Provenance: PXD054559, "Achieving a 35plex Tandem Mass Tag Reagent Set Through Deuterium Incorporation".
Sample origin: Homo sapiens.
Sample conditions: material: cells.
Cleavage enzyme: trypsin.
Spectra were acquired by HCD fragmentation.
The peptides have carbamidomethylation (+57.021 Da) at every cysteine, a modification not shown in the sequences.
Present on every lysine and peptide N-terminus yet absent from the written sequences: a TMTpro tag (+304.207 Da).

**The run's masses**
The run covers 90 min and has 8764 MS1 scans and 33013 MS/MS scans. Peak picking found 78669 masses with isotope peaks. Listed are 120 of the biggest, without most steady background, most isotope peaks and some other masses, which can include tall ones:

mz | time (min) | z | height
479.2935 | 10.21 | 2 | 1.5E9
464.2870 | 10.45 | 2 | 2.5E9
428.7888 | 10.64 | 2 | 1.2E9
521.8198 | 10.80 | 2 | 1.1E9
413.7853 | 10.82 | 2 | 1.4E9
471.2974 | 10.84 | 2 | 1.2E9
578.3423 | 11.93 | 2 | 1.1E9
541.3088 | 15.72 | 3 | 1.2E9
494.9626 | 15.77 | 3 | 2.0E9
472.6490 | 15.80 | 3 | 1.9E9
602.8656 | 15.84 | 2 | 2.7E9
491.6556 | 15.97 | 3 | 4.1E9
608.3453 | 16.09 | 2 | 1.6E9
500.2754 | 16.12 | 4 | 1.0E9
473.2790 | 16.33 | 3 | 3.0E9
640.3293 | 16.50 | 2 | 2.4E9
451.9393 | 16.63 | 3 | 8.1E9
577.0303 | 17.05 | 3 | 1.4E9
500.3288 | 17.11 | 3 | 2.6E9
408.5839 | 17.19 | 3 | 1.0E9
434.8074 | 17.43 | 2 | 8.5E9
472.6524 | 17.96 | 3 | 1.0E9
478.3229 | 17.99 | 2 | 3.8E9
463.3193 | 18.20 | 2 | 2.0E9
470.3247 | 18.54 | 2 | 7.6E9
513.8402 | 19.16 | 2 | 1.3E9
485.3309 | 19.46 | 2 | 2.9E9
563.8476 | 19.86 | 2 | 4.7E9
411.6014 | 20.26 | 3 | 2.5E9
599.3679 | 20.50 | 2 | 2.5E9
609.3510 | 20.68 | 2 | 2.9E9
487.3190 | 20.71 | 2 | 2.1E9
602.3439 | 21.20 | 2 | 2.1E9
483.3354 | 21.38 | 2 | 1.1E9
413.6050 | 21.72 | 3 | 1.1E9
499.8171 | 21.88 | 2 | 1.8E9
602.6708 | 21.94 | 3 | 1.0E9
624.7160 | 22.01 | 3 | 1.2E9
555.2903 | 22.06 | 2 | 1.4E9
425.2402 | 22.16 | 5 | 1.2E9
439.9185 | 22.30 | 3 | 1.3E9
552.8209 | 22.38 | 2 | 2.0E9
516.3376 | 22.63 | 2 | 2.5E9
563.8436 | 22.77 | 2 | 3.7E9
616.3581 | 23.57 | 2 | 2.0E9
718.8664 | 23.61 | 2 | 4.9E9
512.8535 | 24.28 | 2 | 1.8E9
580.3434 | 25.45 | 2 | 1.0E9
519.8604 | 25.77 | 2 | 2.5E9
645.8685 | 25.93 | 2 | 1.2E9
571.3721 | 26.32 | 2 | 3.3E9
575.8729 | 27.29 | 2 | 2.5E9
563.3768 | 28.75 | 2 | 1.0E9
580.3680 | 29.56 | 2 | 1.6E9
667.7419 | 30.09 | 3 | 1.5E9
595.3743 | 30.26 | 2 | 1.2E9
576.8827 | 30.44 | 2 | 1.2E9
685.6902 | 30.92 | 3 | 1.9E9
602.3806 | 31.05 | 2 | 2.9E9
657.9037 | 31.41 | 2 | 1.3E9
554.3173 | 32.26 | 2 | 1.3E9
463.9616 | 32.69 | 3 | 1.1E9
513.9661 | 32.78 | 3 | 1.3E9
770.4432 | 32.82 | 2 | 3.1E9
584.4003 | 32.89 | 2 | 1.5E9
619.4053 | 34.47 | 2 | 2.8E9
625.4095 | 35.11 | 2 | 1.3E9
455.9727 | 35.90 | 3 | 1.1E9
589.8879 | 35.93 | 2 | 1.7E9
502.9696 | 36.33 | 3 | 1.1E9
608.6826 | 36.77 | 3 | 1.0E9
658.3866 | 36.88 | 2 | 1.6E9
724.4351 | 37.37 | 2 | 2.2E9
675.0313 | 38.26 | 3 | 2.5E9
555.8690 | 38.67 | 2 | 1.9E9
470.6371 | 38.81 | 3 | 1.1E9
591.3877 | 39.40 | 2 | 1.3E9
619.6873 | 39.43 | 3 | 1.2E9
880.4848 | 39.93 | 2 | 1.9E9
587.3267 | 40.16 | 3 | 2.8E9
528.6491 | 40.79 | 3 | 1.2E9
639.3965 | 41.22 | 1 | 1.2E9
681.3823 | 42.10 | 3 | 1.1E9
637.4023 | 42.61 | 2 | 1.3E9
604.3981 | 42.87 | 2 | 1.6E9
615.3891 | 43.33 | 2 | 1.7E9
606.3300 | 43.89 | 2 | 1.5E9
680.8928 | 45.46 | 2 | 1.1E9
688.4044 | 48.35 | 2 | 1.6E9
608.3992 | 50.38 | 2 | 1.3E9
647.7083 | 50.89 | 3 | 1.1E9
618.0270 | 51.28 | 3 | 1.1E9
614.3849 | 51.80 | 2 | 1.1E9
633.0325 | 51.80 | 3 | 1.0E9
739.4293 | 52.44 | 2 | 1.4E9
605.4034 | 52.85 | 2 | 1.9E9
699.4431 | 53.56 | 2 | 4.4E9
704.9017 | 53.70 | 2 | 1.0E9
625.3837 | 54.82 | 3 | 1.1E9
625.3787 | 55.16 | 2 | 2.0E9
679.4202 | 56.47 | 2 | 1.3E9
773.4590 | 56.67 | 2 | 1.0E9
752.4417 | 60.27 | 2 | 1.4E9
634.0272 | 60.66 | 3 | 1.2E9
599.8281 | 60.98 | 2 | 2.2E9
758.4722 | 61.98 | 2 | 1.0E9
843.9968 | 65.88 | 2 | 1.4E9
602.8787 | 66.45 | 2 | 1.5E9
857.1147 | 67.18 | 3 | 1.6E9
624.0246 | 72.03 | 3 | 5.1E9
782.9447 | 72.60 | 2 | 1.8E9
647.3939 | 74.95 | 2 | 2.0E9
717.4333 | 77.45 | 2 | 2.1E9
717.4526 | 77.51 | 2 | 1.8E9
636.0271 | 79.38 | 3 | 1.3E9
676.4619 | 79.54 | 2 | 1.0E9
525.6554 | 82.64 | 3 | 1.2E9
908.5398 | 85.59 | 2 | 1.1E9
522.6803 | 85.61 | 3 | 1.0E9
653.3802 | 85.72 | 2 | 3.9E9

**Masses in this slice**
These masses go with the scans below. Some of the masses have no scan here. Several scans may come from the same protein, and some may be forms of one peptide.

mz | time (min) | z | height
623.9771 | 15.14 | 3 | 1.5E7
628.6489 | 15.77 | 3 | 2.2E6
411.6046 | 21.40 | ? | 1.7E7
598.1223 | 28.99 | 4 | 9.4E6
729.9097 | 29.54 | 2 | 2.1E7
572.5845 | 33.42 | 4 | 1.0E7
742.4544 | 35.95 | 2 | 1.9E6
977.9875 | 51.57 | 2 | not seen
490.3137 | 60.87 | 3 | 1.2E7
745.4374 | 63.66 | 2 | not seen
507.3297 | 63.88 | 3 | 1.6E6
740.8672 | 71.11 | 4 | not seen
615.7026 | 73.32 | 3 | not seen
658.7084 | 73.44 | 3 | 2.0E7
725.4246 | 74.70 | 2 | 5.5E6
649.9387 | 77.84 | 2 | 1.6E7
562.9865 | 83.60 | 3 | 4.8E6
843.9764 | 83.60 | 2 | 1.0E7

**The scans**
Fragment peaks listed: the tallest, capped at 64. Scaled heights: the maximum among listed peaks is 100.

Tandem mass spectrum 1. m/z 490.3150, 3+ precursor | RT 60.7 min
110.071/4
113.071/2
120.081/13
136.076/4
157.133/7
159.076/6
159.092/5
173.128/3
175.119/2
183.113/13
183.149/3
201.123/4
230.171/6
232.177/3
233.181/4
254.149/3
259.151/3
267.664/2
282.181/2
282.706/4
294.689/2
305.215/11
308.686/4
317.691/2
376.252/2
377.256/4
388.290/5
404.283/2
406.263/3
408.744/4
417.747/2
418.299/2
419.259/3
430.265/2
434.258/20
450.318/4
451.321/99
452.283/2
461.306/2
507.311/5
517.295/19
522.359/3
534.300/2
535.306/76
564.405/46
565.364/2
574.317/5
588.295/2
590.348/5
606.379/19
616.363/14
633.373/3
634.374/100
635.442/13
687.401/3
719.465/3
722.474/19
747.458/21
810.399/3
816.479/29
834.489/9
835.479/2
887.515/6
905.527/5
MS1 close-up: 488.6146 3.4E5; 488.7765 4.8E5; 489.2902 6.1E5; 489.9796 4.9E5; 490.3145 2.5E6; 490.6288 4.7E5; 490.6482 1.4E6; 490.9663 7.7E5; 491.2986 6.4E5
Annotated peaks: 451.321 y1 +K, 564.405 y2 +L, 282.706 y2(2+), 635.442 y3 +A, 722.474 y4 +S, 434.258 b1 +E, 535.306 b2 +T, 634.374 b3 +V, 747.458 b4 +L, 834.489 b5 +S, 905.527 b6 +A, 517.295 b2-H2O, 616.363 b3-H2O, 816.479 b5-H2O, 887.515 b6-H2O, 406.263 a1, 507.311 a2, 606.379 a3, 719.465 a4, 159.076 int(SA), 173.128 int(TV-CO), 183.113 int(TV-H2O), 201.123 int(TV), 305.215 cleaved tag
Candidate peptides: {"ETVLSALK": 0.99}
Source protein: Nuclear envelope pore membrane protein POM 121 (POM121, Q96HA1) (or a close relative)

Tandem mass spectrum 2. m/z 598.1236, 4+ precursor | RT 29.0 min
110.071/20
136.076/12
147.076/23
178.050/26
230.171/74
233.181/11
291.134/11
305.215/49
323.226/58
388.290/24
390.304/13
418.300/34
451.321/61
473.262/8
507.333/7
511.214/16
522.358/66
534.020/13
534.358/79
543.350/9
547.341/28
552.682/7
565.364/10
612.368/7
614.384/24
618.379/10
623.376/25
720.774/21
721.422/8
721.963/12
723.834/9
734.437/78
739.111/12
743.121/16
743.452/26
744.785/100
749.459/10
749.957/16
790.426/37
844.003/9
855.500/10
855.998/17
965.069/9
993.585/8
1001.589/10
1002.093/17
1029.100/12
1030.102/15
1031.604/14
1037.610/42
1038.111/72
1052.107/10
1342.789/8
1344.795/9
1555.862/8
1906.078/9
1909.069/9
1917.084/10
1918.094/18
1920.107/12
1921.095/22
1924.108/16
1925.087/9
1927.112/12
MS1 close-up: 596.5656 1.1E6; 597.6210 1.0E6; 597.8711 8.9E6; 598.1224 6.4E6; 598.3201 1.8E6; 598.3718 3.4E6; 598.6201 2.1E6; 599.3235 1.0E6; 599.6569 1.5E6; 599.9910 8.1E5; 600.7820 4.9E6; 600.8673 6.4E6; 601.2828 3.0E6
Annotated peaks: 451.321 y1 +K, 522.358 y2 +A, 734.437 y4 +PD, 418.300 b1 +L, 547.341 b2 +E, 618.379 b3 +A, 790.426 b5 +GD, 390.304 a1, 305.215 cleaved tag
Candidate peptides: {"LEAGDKKPDAK picked at isotope +1": 0.99}
Source protein: NADH dehydrogenase [ubiquinone] iron-sulfur protein 3, mitochondrial (NDUFS3, O75489)

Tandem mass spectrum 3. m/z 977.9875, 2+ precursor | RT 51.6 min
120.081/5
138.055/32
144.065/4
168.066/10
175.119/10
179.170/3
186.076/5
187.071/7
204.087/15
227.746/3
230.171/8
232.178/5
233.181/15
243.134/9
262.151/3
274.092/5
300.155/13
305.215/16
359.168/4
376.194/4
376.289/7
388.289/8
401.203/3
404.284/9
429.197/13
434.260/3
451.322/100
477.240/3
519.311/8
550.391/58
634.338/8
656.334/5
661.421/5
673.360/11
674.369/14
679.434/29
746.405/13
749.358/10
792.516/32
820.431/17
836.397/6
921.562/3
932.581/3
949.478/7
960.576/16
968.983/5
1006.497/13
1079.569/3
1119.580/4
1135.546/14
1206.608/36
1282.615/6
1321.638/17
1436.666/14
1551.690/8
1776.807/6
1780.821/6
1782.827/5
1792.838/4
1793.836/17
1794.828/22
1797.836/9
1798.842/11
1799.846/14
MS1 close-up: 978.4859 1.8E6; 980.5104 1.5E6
Annotated peaks: 175.119 y1 +R, 262.151 y2 +S, 376.194 y3 +N, 477.240 y4 +T, 673.360 y6 +PV, 820.431 y7 +F, 1119.580 y10 +LGE, 1206.608 y11 +S, 1321.638 y12 +D, 1436.666 y13 +D, 1551.690 y14 +D, 404.284 b1 +V, 519.311 b2 +D, 634.338 b3 +D, 749.358 b4 +D, 836.397 b5 +S, 949.478 b6 +L, 1006.497 b7 +G, 1135.546 b8 +E, 1282.615 b9 +F, 359.168 y3-NH3, 656.334 y6-NH3, 376.289 a1, 968.983 precursor-H2O(2+), 300.155 int(LGE), 120.081 immonium F, 305.215 cleaved tag
Candidate peptides: {"VDDDSLGEFPVTNSR": 0.99}
Source protein: Zinc finger protein ubi-d4 (DPF2, Q92785)

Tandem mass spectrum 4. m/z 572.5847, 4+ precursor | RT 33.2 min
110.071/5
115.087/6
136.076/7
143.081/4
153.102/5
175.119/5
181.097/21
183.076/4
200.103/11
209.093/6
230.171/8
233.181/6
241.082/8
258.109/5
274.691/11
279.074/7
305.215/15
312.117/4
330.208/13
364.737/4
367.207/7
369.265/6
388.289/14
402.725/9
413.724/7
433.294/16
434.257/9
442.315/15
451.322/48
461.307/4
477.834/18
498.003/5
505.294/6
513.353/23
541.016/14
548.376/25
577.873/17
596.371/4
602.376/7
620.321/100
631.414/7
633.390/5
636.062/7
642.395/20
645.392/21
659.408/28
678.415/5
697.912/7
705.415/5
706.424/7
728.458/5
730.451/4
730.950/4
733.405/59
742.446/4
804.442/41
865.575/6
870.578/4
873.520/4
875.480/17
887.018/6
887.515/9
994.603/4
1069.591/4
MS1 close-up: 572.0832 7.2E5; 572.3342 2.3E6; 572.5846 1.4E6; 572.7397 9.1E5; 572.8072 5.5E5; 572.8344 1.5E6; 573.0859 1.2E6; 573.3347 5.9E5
Annotated peaks: 451.322 y1 +K, 442.315 y2(2+) +K, 477.834 y3(2+) +A, 513.353 y4(2+) +A, 577.873 y5(2+) +E, 642.395 y6(2+) +E, 706.424 y7(2+) +Q, 434.257 b1 +E, 505.294 b2 +A, 620.321 b3 +D, 733.405 b4 +L, 804.442 b5 +A, 875.480 b6 +A, 633.390 y6-H2O(2+), 697.912 y7-NH3(2+), 705.415 a4, 115.087 int(AA-CO), 143.081 int(AA), 200.103 int(AQ), 258.109 int(QE), 305.215 cleaved tag
Candidate peptides: {"EADLAAQEEAAKK picked at isotope +1": 0.99}
Source protein: Large ribosomal subunit protein uL11m (MRPL11, Q9Y3B7)

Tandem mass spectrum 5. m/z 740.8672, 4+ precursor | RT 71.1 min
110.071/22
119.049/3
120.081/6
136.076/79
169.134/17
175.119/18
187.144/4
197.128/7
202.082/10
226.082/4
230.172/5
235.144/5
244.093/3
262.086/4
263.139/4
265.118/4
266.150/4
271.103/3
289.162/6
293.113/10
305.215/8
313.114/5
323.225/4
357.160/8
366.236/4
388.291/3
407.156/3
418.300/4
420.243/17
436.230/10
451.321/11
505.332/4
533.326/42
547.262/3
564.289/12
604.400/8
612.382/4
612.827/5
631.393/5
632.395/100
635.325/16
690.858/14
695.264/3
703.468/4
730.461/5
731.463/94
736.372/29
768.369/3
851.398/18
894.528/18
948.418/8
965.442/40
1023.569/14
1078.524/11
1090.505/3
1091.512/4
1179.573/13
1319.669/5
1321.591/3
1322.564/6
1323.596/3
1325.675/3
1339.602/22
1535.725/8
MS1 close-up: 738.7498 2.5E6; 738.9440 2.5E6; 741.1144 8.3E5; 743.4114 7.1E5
Annotated peaks: 175.119 y1 +R, 289.162 y2 +N, 436.230 y3 +F, 564.289 y4 +Q, 635.325 y5 +A, 736.372 y6 +T, 851.398 y7 +D, 965.442 y8 +N, 1078.524 y9 +L, 1179.573 y10 +T, 1339.602 y11 +C, 1535.725 y13 +PV, 768.369 y13(2+), 420.243 b1 +D, 533.326 b2 +L, 632.395 b3 +V, 731.463 b4 +V, 894.528 b5 +Y, 1023.569 b6 +E, 547.262 y4-NH3, 948.418 y8-NH3, 1321.591 y11-H2O, 505.332 a2, 604.400 a3, 703.468 a4, 169.134 int(PV-CO), 197.128 int(PV), 202.082 int(NS), 226.082 int(EN-H2O), 235.144 int(VY-CO), 244.093 int(EN), 262.086 int(CT), 263.139 int(VY), 265.118 int(YE-CO), 293.113 int(YE), 357.160 int(PVC), 407.156 int(YEN), 120.081 immonium F, 136.076 immonium Y, 305.215 cleaved tag
Candidate peptides: {"DLVVYENSSNPVCTLNDTAQFNR": 0.99}
Source protein: NF-kappa-B-repressing factor (NKRF, O15226)

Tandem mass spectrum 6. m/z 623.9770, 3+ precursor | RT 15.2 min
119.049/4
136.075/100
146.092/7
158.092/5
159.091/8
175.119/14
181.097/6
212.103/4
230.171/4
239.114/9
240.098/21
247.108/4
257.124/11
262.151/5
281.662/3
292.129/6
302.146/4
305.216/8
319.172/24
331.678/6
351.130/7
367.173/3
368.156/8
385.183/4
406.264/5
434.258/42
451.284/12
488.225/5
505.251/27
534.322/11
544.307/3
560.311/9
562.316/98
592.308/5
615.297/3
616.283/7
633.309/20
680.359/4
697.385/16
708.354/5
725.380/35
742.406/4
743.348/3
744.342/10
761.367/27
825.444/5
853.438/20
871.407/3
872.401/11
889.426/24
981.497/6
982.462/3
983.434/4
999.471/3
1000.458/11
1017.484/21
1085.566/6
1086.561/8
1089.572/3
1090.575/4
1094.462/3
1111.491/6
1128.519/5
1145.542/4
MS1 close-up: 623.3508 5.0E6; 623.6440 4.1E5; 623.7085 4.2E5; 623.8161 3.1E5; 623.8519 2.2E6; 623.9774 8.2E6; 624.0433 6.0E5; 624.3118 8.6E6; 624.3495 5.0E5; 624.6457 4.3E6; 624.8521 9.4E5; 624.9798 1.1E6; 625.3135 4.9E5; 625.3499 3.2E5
Annotated peaks: 175.119 y1 +R, 262.151 y2 +S, 319.172 y3 +G, 505.251 y4 +W, 633.309 y5 +Q, 761.367 y6 +Q, 889.426 y7 +Q, 1017.484 y8 +Q, 1145.542 y9 +Q, 434.258 b1 +E, 562.316 b2 +Q, 725.380 b3 +Y, 853.438 b4 +Q, 981.497 b5 +Q, 158.092 y1-NH3, 302.146 y3-NH3, 488.225 y4-NH3, 615.297 y5-H2O, 616.283 y5-NH3, 744.342 y6-NH3, 872.401 y7-NH3, 999.471 y8-H2O, 1000.458 y8-NH3, 1128.519 y9-NH3, 544.307 b2-H2O, 708.354 b3-NH3, 406.264 a1, 534.322 a2, 697.385 a3, 825.444 a4, 257.124 int(QQ), 292.129 int(QY), 385.183 int(QQQ), 136.075 immonium Y, 159.091 immonium W, 305.216 cleaved tag
Candidate peptides: {"EQYQQQQQWGSR": 0.99}
Source protein: Heterogeneous nuclear ribonucleoprotein D0 (HNRNPD, Q14103)

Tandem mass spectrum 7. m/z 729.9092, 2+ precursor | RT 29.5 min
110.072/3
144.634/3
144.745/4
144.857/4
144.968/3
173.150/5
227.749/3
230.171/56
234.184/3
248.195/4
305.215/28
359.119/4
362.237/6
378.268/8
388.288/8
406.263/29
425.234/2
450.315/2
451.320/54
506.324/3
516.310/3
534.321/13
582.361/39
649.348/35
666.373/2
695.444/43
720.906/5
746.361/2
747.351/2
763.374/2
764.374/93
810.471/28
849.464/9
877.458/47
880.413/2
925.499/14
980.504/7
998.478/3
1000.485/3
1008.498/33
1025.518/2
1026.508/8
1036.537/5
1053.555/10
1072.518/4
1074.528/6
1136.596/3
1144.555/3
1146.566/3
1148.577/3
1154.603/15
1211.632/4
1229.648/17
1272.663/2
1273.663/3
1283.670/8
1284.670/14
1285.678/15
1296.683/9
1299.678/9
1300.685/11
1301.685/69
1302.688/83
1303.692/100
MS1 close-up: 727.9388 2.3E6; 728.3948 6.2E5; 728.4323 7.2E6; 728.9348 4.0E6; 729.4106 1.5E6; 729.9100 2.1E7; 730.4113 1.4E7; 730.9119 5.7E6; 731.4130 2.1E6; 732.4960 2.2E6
Annotated peaks: 451.320 y1 +K, 582.361 y2 +M, 695.444 y3 +L, 810.471 y4 +D, 925.499 y5 +D, 1053.555 y6 +Q, 406.263 b1 +T, 534.321 b2 +Q, 649.348 b3 +D, 764.374 b4 +D, 877.458 b5 +L, 1008.498 b6 +M, 1036.537 y6-NH3, 516.310 b2-H2O, 746.361 b4-H2O, 747.351 b4-NH3, 378.268 a1, 506.324 a2, 849.464 a5, 980.504 a6, 720.906 precursor-H2O(2+), 359.119 int(QDD), 305.215 cleaved tag
Candidate peptides: {"TQDDLMK": 0.99}
Source protein: Band 4.1-like protein 3 (EPB41L3, Q9Y2J2)

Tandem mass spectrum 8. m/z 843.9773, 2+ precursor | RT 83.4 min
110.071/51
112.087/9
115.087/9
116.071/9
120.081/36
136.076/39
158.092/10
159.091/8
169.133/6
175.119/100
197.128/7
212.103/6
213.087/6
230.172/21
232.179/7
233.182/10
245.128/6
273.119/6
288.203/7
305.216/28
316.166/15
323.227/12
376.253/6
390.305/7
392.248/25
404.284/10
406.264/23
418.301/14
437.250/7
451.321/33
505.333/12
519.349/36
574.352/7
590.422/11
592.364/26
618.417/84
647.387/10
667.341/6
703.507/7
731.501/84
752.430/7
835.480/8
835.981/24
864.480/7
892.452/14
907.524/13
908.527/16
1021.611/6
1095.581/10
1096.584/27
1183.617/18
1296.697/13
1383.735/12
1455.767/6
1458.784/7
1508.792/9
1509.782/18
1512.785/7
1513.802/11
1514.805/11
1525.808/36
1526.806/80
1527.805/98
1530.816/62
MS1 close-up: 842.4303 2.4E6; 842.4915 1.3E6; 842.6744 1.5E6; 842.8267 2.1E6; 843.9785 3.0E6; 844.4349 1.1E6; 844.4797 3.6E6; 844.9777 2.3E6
Annotated peaks: 175.119 y1 +R, 667.341 y5, 1095.581 y9, 392.248 b1 +S, 505.333 b2 +L, 592.364 b3 +S, 907.524 b6 +PFA, 158.092 y1-NH3, 273.119 y2-NH3, 574.352 b3-H2O, 316.166 int(PFA), 112.087 immonium R-NH3, 120.081 immonium F, 136.076 immonium Y, 305.216 cleaved tag
Candidate peptides: {"SLSPFAITYLDR": 0.99}
Source protein: Transmembrane protein 214 (TMEM214, Q6NUQ4)

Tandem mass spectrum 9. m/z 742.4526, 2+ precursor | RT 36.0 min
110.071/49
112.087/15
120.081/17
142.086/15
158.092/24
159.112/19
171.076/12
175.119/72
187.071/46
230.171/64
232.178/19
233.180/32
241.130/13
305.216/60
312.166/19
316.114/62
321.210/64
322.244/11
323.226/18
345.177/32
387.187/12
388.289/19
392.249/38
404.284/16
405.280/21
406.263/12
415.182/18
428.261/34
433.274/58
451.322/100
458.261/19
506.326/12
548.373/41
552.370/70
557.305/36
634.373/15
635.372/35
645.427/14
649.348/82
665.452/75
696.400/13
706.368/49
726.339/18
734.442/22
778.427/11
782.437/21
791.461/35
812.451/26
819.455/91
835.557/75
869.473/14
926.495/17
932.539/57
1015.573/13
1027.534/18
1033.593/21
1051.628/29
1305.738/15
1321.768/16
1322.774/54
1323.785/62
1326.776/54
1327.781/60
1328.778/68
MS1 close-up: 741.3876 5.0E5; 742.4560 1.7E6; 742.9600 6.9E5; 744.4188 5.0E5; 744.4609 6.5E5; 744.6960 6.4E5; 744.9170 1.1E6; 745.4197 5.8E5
Annotated peaks: 451.322 y1 +K, 552.370 y2 +T, 665.452 y3 +L, 835.557 y5 +GI, 1051.628 y7 +TD, 433.274 b1 +Q, 649.348 b3 +TD, 706.368 b4 +G, 819.455 b5 +I, 932.539 b6 +L, 1033.593 b7 +T, 1015.573 b7-H2O, 405.280 a1, 506.326 a2, 791.461 a5, 387.187 int(TDGI), 305.216 cleaved tag
Candidate peptides: {"QTDGILTK": 0.99}
Source protein: Phosphatidylinositol-3,5-bisphosphate 3-phosphatase MTMR6 (MTMR6, Q9Y217)

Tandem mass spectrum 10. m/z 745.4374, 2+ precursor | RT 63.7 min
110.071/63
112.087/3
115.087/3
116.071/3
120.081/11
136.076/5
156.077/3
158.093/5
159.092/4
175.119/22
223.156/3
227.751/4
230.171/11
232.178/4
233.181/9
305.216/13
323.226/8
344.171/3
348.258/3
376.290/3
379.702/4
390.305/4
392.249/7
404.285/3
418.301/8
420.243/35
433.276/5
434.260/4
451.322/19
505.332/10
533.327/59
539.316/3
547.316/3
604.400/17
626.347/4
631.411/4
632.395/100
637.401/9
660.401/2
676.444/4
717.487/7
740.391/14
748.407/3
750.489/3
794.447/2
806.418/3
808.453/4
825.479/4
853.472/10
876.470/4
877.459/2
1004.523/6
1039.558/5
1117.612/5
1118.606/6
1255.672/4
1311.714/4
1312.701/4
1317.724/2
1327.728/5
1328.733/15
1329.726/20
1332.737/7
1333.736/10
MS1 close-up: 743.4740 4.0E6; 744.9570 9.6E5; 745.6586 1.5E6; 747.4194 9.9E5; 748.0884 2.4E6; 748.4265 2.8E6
Annotated peaks: 451.322 y1 +K, 637.401 y2 +W, 750.489 y3 +L, 392.249 b1 +S, 539.316 b2 +F, 626.347 b3 +S, 740.391 b4 +N, 853.472 b5 +L, 1039.558 b6 +W, 825.479 a5, 120.081 immonium F, 159.092 immonium W, 305.216 cleaved tag
Candidate peptides: {"SFSNLWK": 0.90}
Source protein: Zinc finger protein 574 (ZNF574, Q6ZN55)

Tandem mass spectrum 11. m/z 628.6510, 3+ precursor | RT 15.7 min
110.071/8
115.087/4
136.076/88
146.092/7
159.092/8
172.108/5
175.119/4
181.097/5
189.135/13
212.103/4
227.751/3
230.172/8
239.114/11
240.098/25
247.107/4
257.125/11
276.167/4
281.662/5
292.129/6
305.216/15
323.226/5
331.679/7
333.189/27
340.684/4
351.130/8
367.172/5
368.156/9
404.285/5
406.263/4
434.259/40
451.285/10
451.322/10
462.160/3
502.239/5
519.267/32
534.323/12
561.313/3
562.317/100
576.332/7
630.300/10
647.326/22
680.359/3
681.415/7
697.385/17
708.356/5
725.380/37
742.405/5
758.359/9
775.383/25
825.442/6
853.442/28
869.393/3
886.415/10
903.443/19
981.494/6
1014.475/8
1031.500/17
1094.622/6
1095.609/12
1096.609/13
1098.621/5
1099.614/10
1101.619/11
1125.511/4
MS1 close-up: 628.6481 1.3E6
Compared with scan 6, the neutral mass is about 14.02 Da heavier. Shared peaks include scan 6's b1, b2, b3, b4 and b5. Moved by the same mass: scan 6's y1 to 189.135, y2 to 276.167, y3 to 333.189, y4 to 519.267, y5 to 647.326.
Annotated peaks: 189.135 y1 +R[Methyl], 276.167 y2 +S, 333.189 y3 +G, 519.267 y4 +W, 647.326 y5 +Q, 775.383 y6 +Q, 903.443 y7 +Q, 1031.500 y8 +Q, 434.259 b1 +E, 562.317 b2 +Q, 725.380 b3 +Y, 853.442 b4 +Q, 981.494 b5 +Q, 172.108 y1-NH3, 502.239 y4-NH3, 630.300 y5-NH3, 758.359 y6-NH3, 886.415 y7-NH3, 1014.475 y8-NH3, 708.356 b3-NH3, 406.263 a1, 534.323 a2, 697.385 a3, 825.442 a4, 257.125 int(QQ), 292.129 int(QY), 136.076 immonium Y, 159.092 immonium W, 305.216 cleaved tag
Candidate peptides: {"EQYQQQQQWGSR[Methyl]": 0.90}
Source protein: Heterogeneous nuclear ribonucleoprotein D0 (HNRNPD, Q14103)

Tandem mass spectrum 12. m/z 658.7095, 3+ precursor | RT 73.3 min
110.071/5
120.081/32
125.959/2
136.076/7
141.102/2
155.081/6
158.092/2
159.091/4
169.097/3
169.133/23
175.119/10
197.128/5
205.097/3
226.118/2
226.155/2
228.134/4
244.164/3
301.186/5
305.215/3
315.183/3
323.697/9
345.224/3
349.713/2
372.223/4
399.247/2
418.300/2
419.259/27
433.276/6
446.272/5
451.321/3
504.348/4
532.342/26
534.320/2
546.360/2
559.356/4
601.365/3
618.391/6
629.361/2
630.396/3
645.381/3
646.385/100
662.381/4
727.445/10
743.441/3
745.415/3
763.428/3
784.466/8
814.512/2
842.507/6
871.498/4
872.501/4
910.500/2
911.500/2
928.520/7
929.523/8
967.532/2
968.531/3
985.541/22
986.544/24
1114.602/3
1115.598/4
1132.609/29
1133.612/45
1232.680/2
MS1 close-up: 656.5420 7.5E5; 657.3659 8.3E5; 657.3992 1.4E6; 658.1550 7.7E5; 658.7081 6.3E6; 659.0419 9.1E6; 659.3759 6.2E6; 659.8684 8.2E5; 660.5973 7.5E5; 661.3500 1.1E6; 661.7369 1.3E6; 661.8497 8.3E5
Annotated peaks: 175.119 y1 +R, 345.224 y3 +GL, 446.272 y4 +T, 559.356 y5 +L, 630.396 y6 +A, 727.445 y7 +P, 784.466 y8 +G, 871.498 y9 +S, 928.520 y10 +G, 985.541 y11 +G, 1132.609 y12 +F, 419.259 b1 +N, 532.342 b2 +L, 646.385 b3 +N, 743.441 b4 +P, 842.507 b5 +V, 158.092 y1-NH3, 911.500 y10-NH3, 967.532 y11-H2O, 1114.602 y12-H2O, 629.361 b3-NH3, 504.348 a2, 618.391 a3, 814.512 a5, 141.102 int(PA-CO), 155.081 int(GP), 169.097 int(PA), 169.133 int(PV-CO), 197.128 int(PV), 205.097 int(FG), 226.118 int(GPA), 228.134 int(LN), 120.081 immonium F, 305.215 cleaved tag, 872.501 y9 iso1, 929.523 y10 iso1, 968.531 y11-H2O iso1, 986.544 y11 iso1
Candidate peptides: {"NLNPVFGGSGPALTGLR": 0.99}
Source protein: Ubiquitin carboxyl-terminal hydrolase 8 (USP8, P40818)

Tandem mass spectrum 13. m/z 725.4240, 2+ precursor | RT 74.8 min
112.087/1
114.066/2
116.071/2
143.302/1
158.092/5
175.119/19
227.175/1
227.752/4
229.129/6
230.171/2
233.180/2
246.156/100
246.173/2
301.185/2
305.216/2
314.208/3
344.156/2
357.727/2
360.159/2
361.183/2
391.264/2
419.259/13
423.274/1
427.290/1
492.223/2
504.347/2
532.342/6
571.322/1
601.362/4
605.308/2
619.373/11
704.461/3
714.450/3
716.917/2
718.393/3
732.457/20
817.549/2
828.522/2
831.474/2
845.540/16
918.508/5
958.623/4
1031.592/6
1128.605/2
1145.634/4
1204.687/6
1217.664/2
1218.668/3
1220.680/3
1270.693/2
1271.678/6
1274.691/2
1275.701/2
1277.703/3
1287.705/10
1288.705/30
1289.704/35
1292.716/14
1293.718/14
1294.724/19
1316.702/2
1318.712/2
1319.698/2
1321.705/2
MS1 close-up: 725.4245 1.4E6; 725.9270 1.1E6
Annotated peaks: 175.119 y1 +R, 246.156 y2 +A, 361.183 y3 +D, 492.223 y4 +M, 605.308 y5 +I, 718.393 y6 +I, 831.474 y7 +L, 918.508 y8 +S, 1031.592 y9 +I, 419.259 b1 +N, 532.342 b2 +I, 619.373 b3 +S, 732.457 b4 +L, 845.540 b5 +I, 958.623 b6 +I, 1204.687 b8 +MD, 158.092 y1-NH3, 229.129 y2-NH3, 344.156 y3-NH3, 601.362 b3-H2O, 714.450 b4-H2O, 828.522 b5-NH3, 391.264 a1, 504.347 a2, 704.461 a4, 817.549 a5, 716.917 precursor-NH3(2+), 227.175 int(LI), 314.208 int(ISL), 360.159 int(IMD), 427.290 int(ISLI), 112.087 immonium R-NH3, 305.216 cleaved tag
Candidate peptides: {"NISLIIMDAR": 0.99}
Source protein: Ubiquitin carboxyl-terminal hydrolase 8 (USP8, P40818)

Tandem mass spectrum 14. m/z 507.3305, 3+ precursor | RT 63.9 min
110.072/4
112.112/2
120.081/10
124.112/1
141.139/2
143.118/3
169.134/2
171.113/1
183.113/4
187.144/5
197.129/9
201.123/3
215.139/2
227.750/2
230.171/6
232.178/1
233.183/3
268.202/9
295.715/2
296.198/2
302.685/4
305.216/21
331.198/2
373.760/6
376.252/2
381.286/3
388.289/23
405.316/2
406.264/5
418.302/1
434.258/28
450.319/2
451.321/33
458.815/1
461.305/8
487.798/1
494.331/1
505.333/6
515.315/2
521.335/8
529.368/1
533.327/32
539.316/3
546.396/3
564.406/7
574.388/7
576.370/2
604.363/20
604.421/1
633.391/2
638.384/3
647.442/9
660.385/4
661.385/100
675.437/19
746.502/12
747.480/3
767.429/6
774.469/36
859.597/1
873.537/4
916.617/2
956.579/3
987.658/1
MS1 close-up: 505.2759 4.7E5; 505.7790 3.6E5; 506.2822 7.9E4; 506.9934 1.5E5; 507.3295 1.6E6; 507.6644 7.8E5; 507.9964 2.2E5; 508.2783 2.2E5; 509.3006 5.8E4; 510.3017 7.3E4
Annotated peaks: 451.321 y1 +K, 564.406 y2 +L, 647.442 y3 +T[Dehydrated], 373.760 y4(2+) +V, 859.597 y5 +L, 916.617 y6 +G, 458.815 y6(2+), 987.658 y7 +A, 494.331 y7(2+), 434.258 b1 +E, 533.327 b2 +V, 604.363 b3 +A, 661.385 b4 +G, 774.469 b5 +L, 873.537 b6 +V, 956.579 b7 +T[Dehydrated], 546.396 y2-H2O, 515.315 b2-H2O, 406.264 a1, 505.333 a2, 576.370 a3, 633.391 a4, 143.118 int(VA-CO), 169.134 int(T[Dehydrated]L-CO), 171.113 int(VA), 183.113 int(VT[Dehydrated]), 197.129 int(T[Dehydrated]L), 296.198 int(LVT[Dehydrated]), 305.216 cleaved tag
Candidate peptides: {"EVAGLVT[Dehydrated]LK": 0.90}
Source protein: Large ribosomal subunit protein uL11m (MRPL11, Q9Y3B7)

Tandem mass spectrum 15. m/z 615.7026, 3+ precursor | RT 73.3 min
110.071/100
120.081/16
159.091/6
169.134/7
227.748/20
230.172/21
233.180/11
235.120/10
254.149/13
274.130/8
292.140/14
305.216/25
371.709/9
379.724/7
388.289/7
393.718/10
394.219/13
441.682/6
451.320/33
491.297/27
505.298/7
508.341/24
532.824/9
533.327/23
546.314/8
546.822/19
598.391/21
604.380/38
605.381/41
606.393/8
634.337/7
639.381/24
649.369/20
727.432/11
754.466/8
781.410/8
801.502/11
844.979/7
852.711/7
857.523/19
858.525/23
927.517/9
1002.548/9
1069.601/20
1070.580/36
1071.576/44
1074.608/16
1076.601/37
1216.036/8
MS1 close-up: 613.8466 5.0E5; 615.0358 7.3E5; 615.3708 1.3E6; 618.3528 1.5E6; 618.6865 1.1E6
Annotated peaks: none
Candidate peptides: none found

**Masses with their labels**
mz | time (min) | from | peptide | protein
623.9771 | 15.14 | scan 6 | EQYQQQQQWGSR | HNRNPD
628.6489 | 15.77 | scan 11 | EQYQQQQQWGSR[Methyl] | HNRNPD
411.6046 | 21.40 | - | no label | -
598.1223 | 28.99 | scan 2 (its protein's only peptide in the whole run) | LEAGDKKPDAK picked at isotope +1 | NDUFS3 (rests on one peptide)
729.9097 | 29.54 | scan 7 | TQDDLMK | EPB41L3
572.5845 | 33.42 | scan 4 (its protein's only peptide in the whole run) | EADLAAQEEAAKK picked at isotope +1 | MRPL11 (rests on one peptide)
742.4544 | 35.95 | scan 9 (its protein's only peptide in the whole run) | QTDGILTK | MTMR6 (rests on one peptide)
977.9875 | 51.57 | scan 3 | VDDDSLGEFPVTNSR | DPF2
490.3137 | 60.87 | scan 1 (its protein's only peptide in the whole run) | ETVLSALK | POM121 (or a close relative) (rests on one peptide)
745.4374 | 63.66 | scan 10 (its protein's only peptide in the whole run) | SFSNLWK | ZNF574 (rests on one peptide)
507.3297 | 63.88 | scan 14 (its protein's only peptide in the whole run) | EVAGLVT[Dehydrated]LK | MRPL11 (rests on one peptide)
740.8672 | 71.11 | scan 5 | DLVVYENSSNPVCTLNDTAQFNR | NKRF
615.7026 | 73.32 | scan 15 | no label | -
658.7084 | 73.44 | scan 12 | NLNPVFGGSGPALTGLR | USP8
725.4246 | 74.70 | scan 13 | NISLIIMDAR | USP8
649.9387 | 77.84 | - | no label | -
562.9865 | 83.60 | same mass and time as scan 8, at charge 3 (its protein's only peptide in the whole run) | SLSPFAITYLDR | TMEM214 (rests on one peptide)
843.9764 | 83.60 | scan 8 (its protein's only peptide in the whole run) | SLSPFAITYLDR | TMEM214 (rests on one peptide)

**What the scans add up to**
- Scans 4 and 14: 2 peptides of Large ribosomal subunit protein uL11m (MRPL11, Q9Y3B7). These scans cover residues 107-115 and 180-192 of its 192 residues.
- Scans 12 and 13: 2 peptides of Ubiquitin carboxyl-terminal hydrolase 8 (USP8, P40818). These scans cover residues 196-205 and 764-780 of its 1118 residues.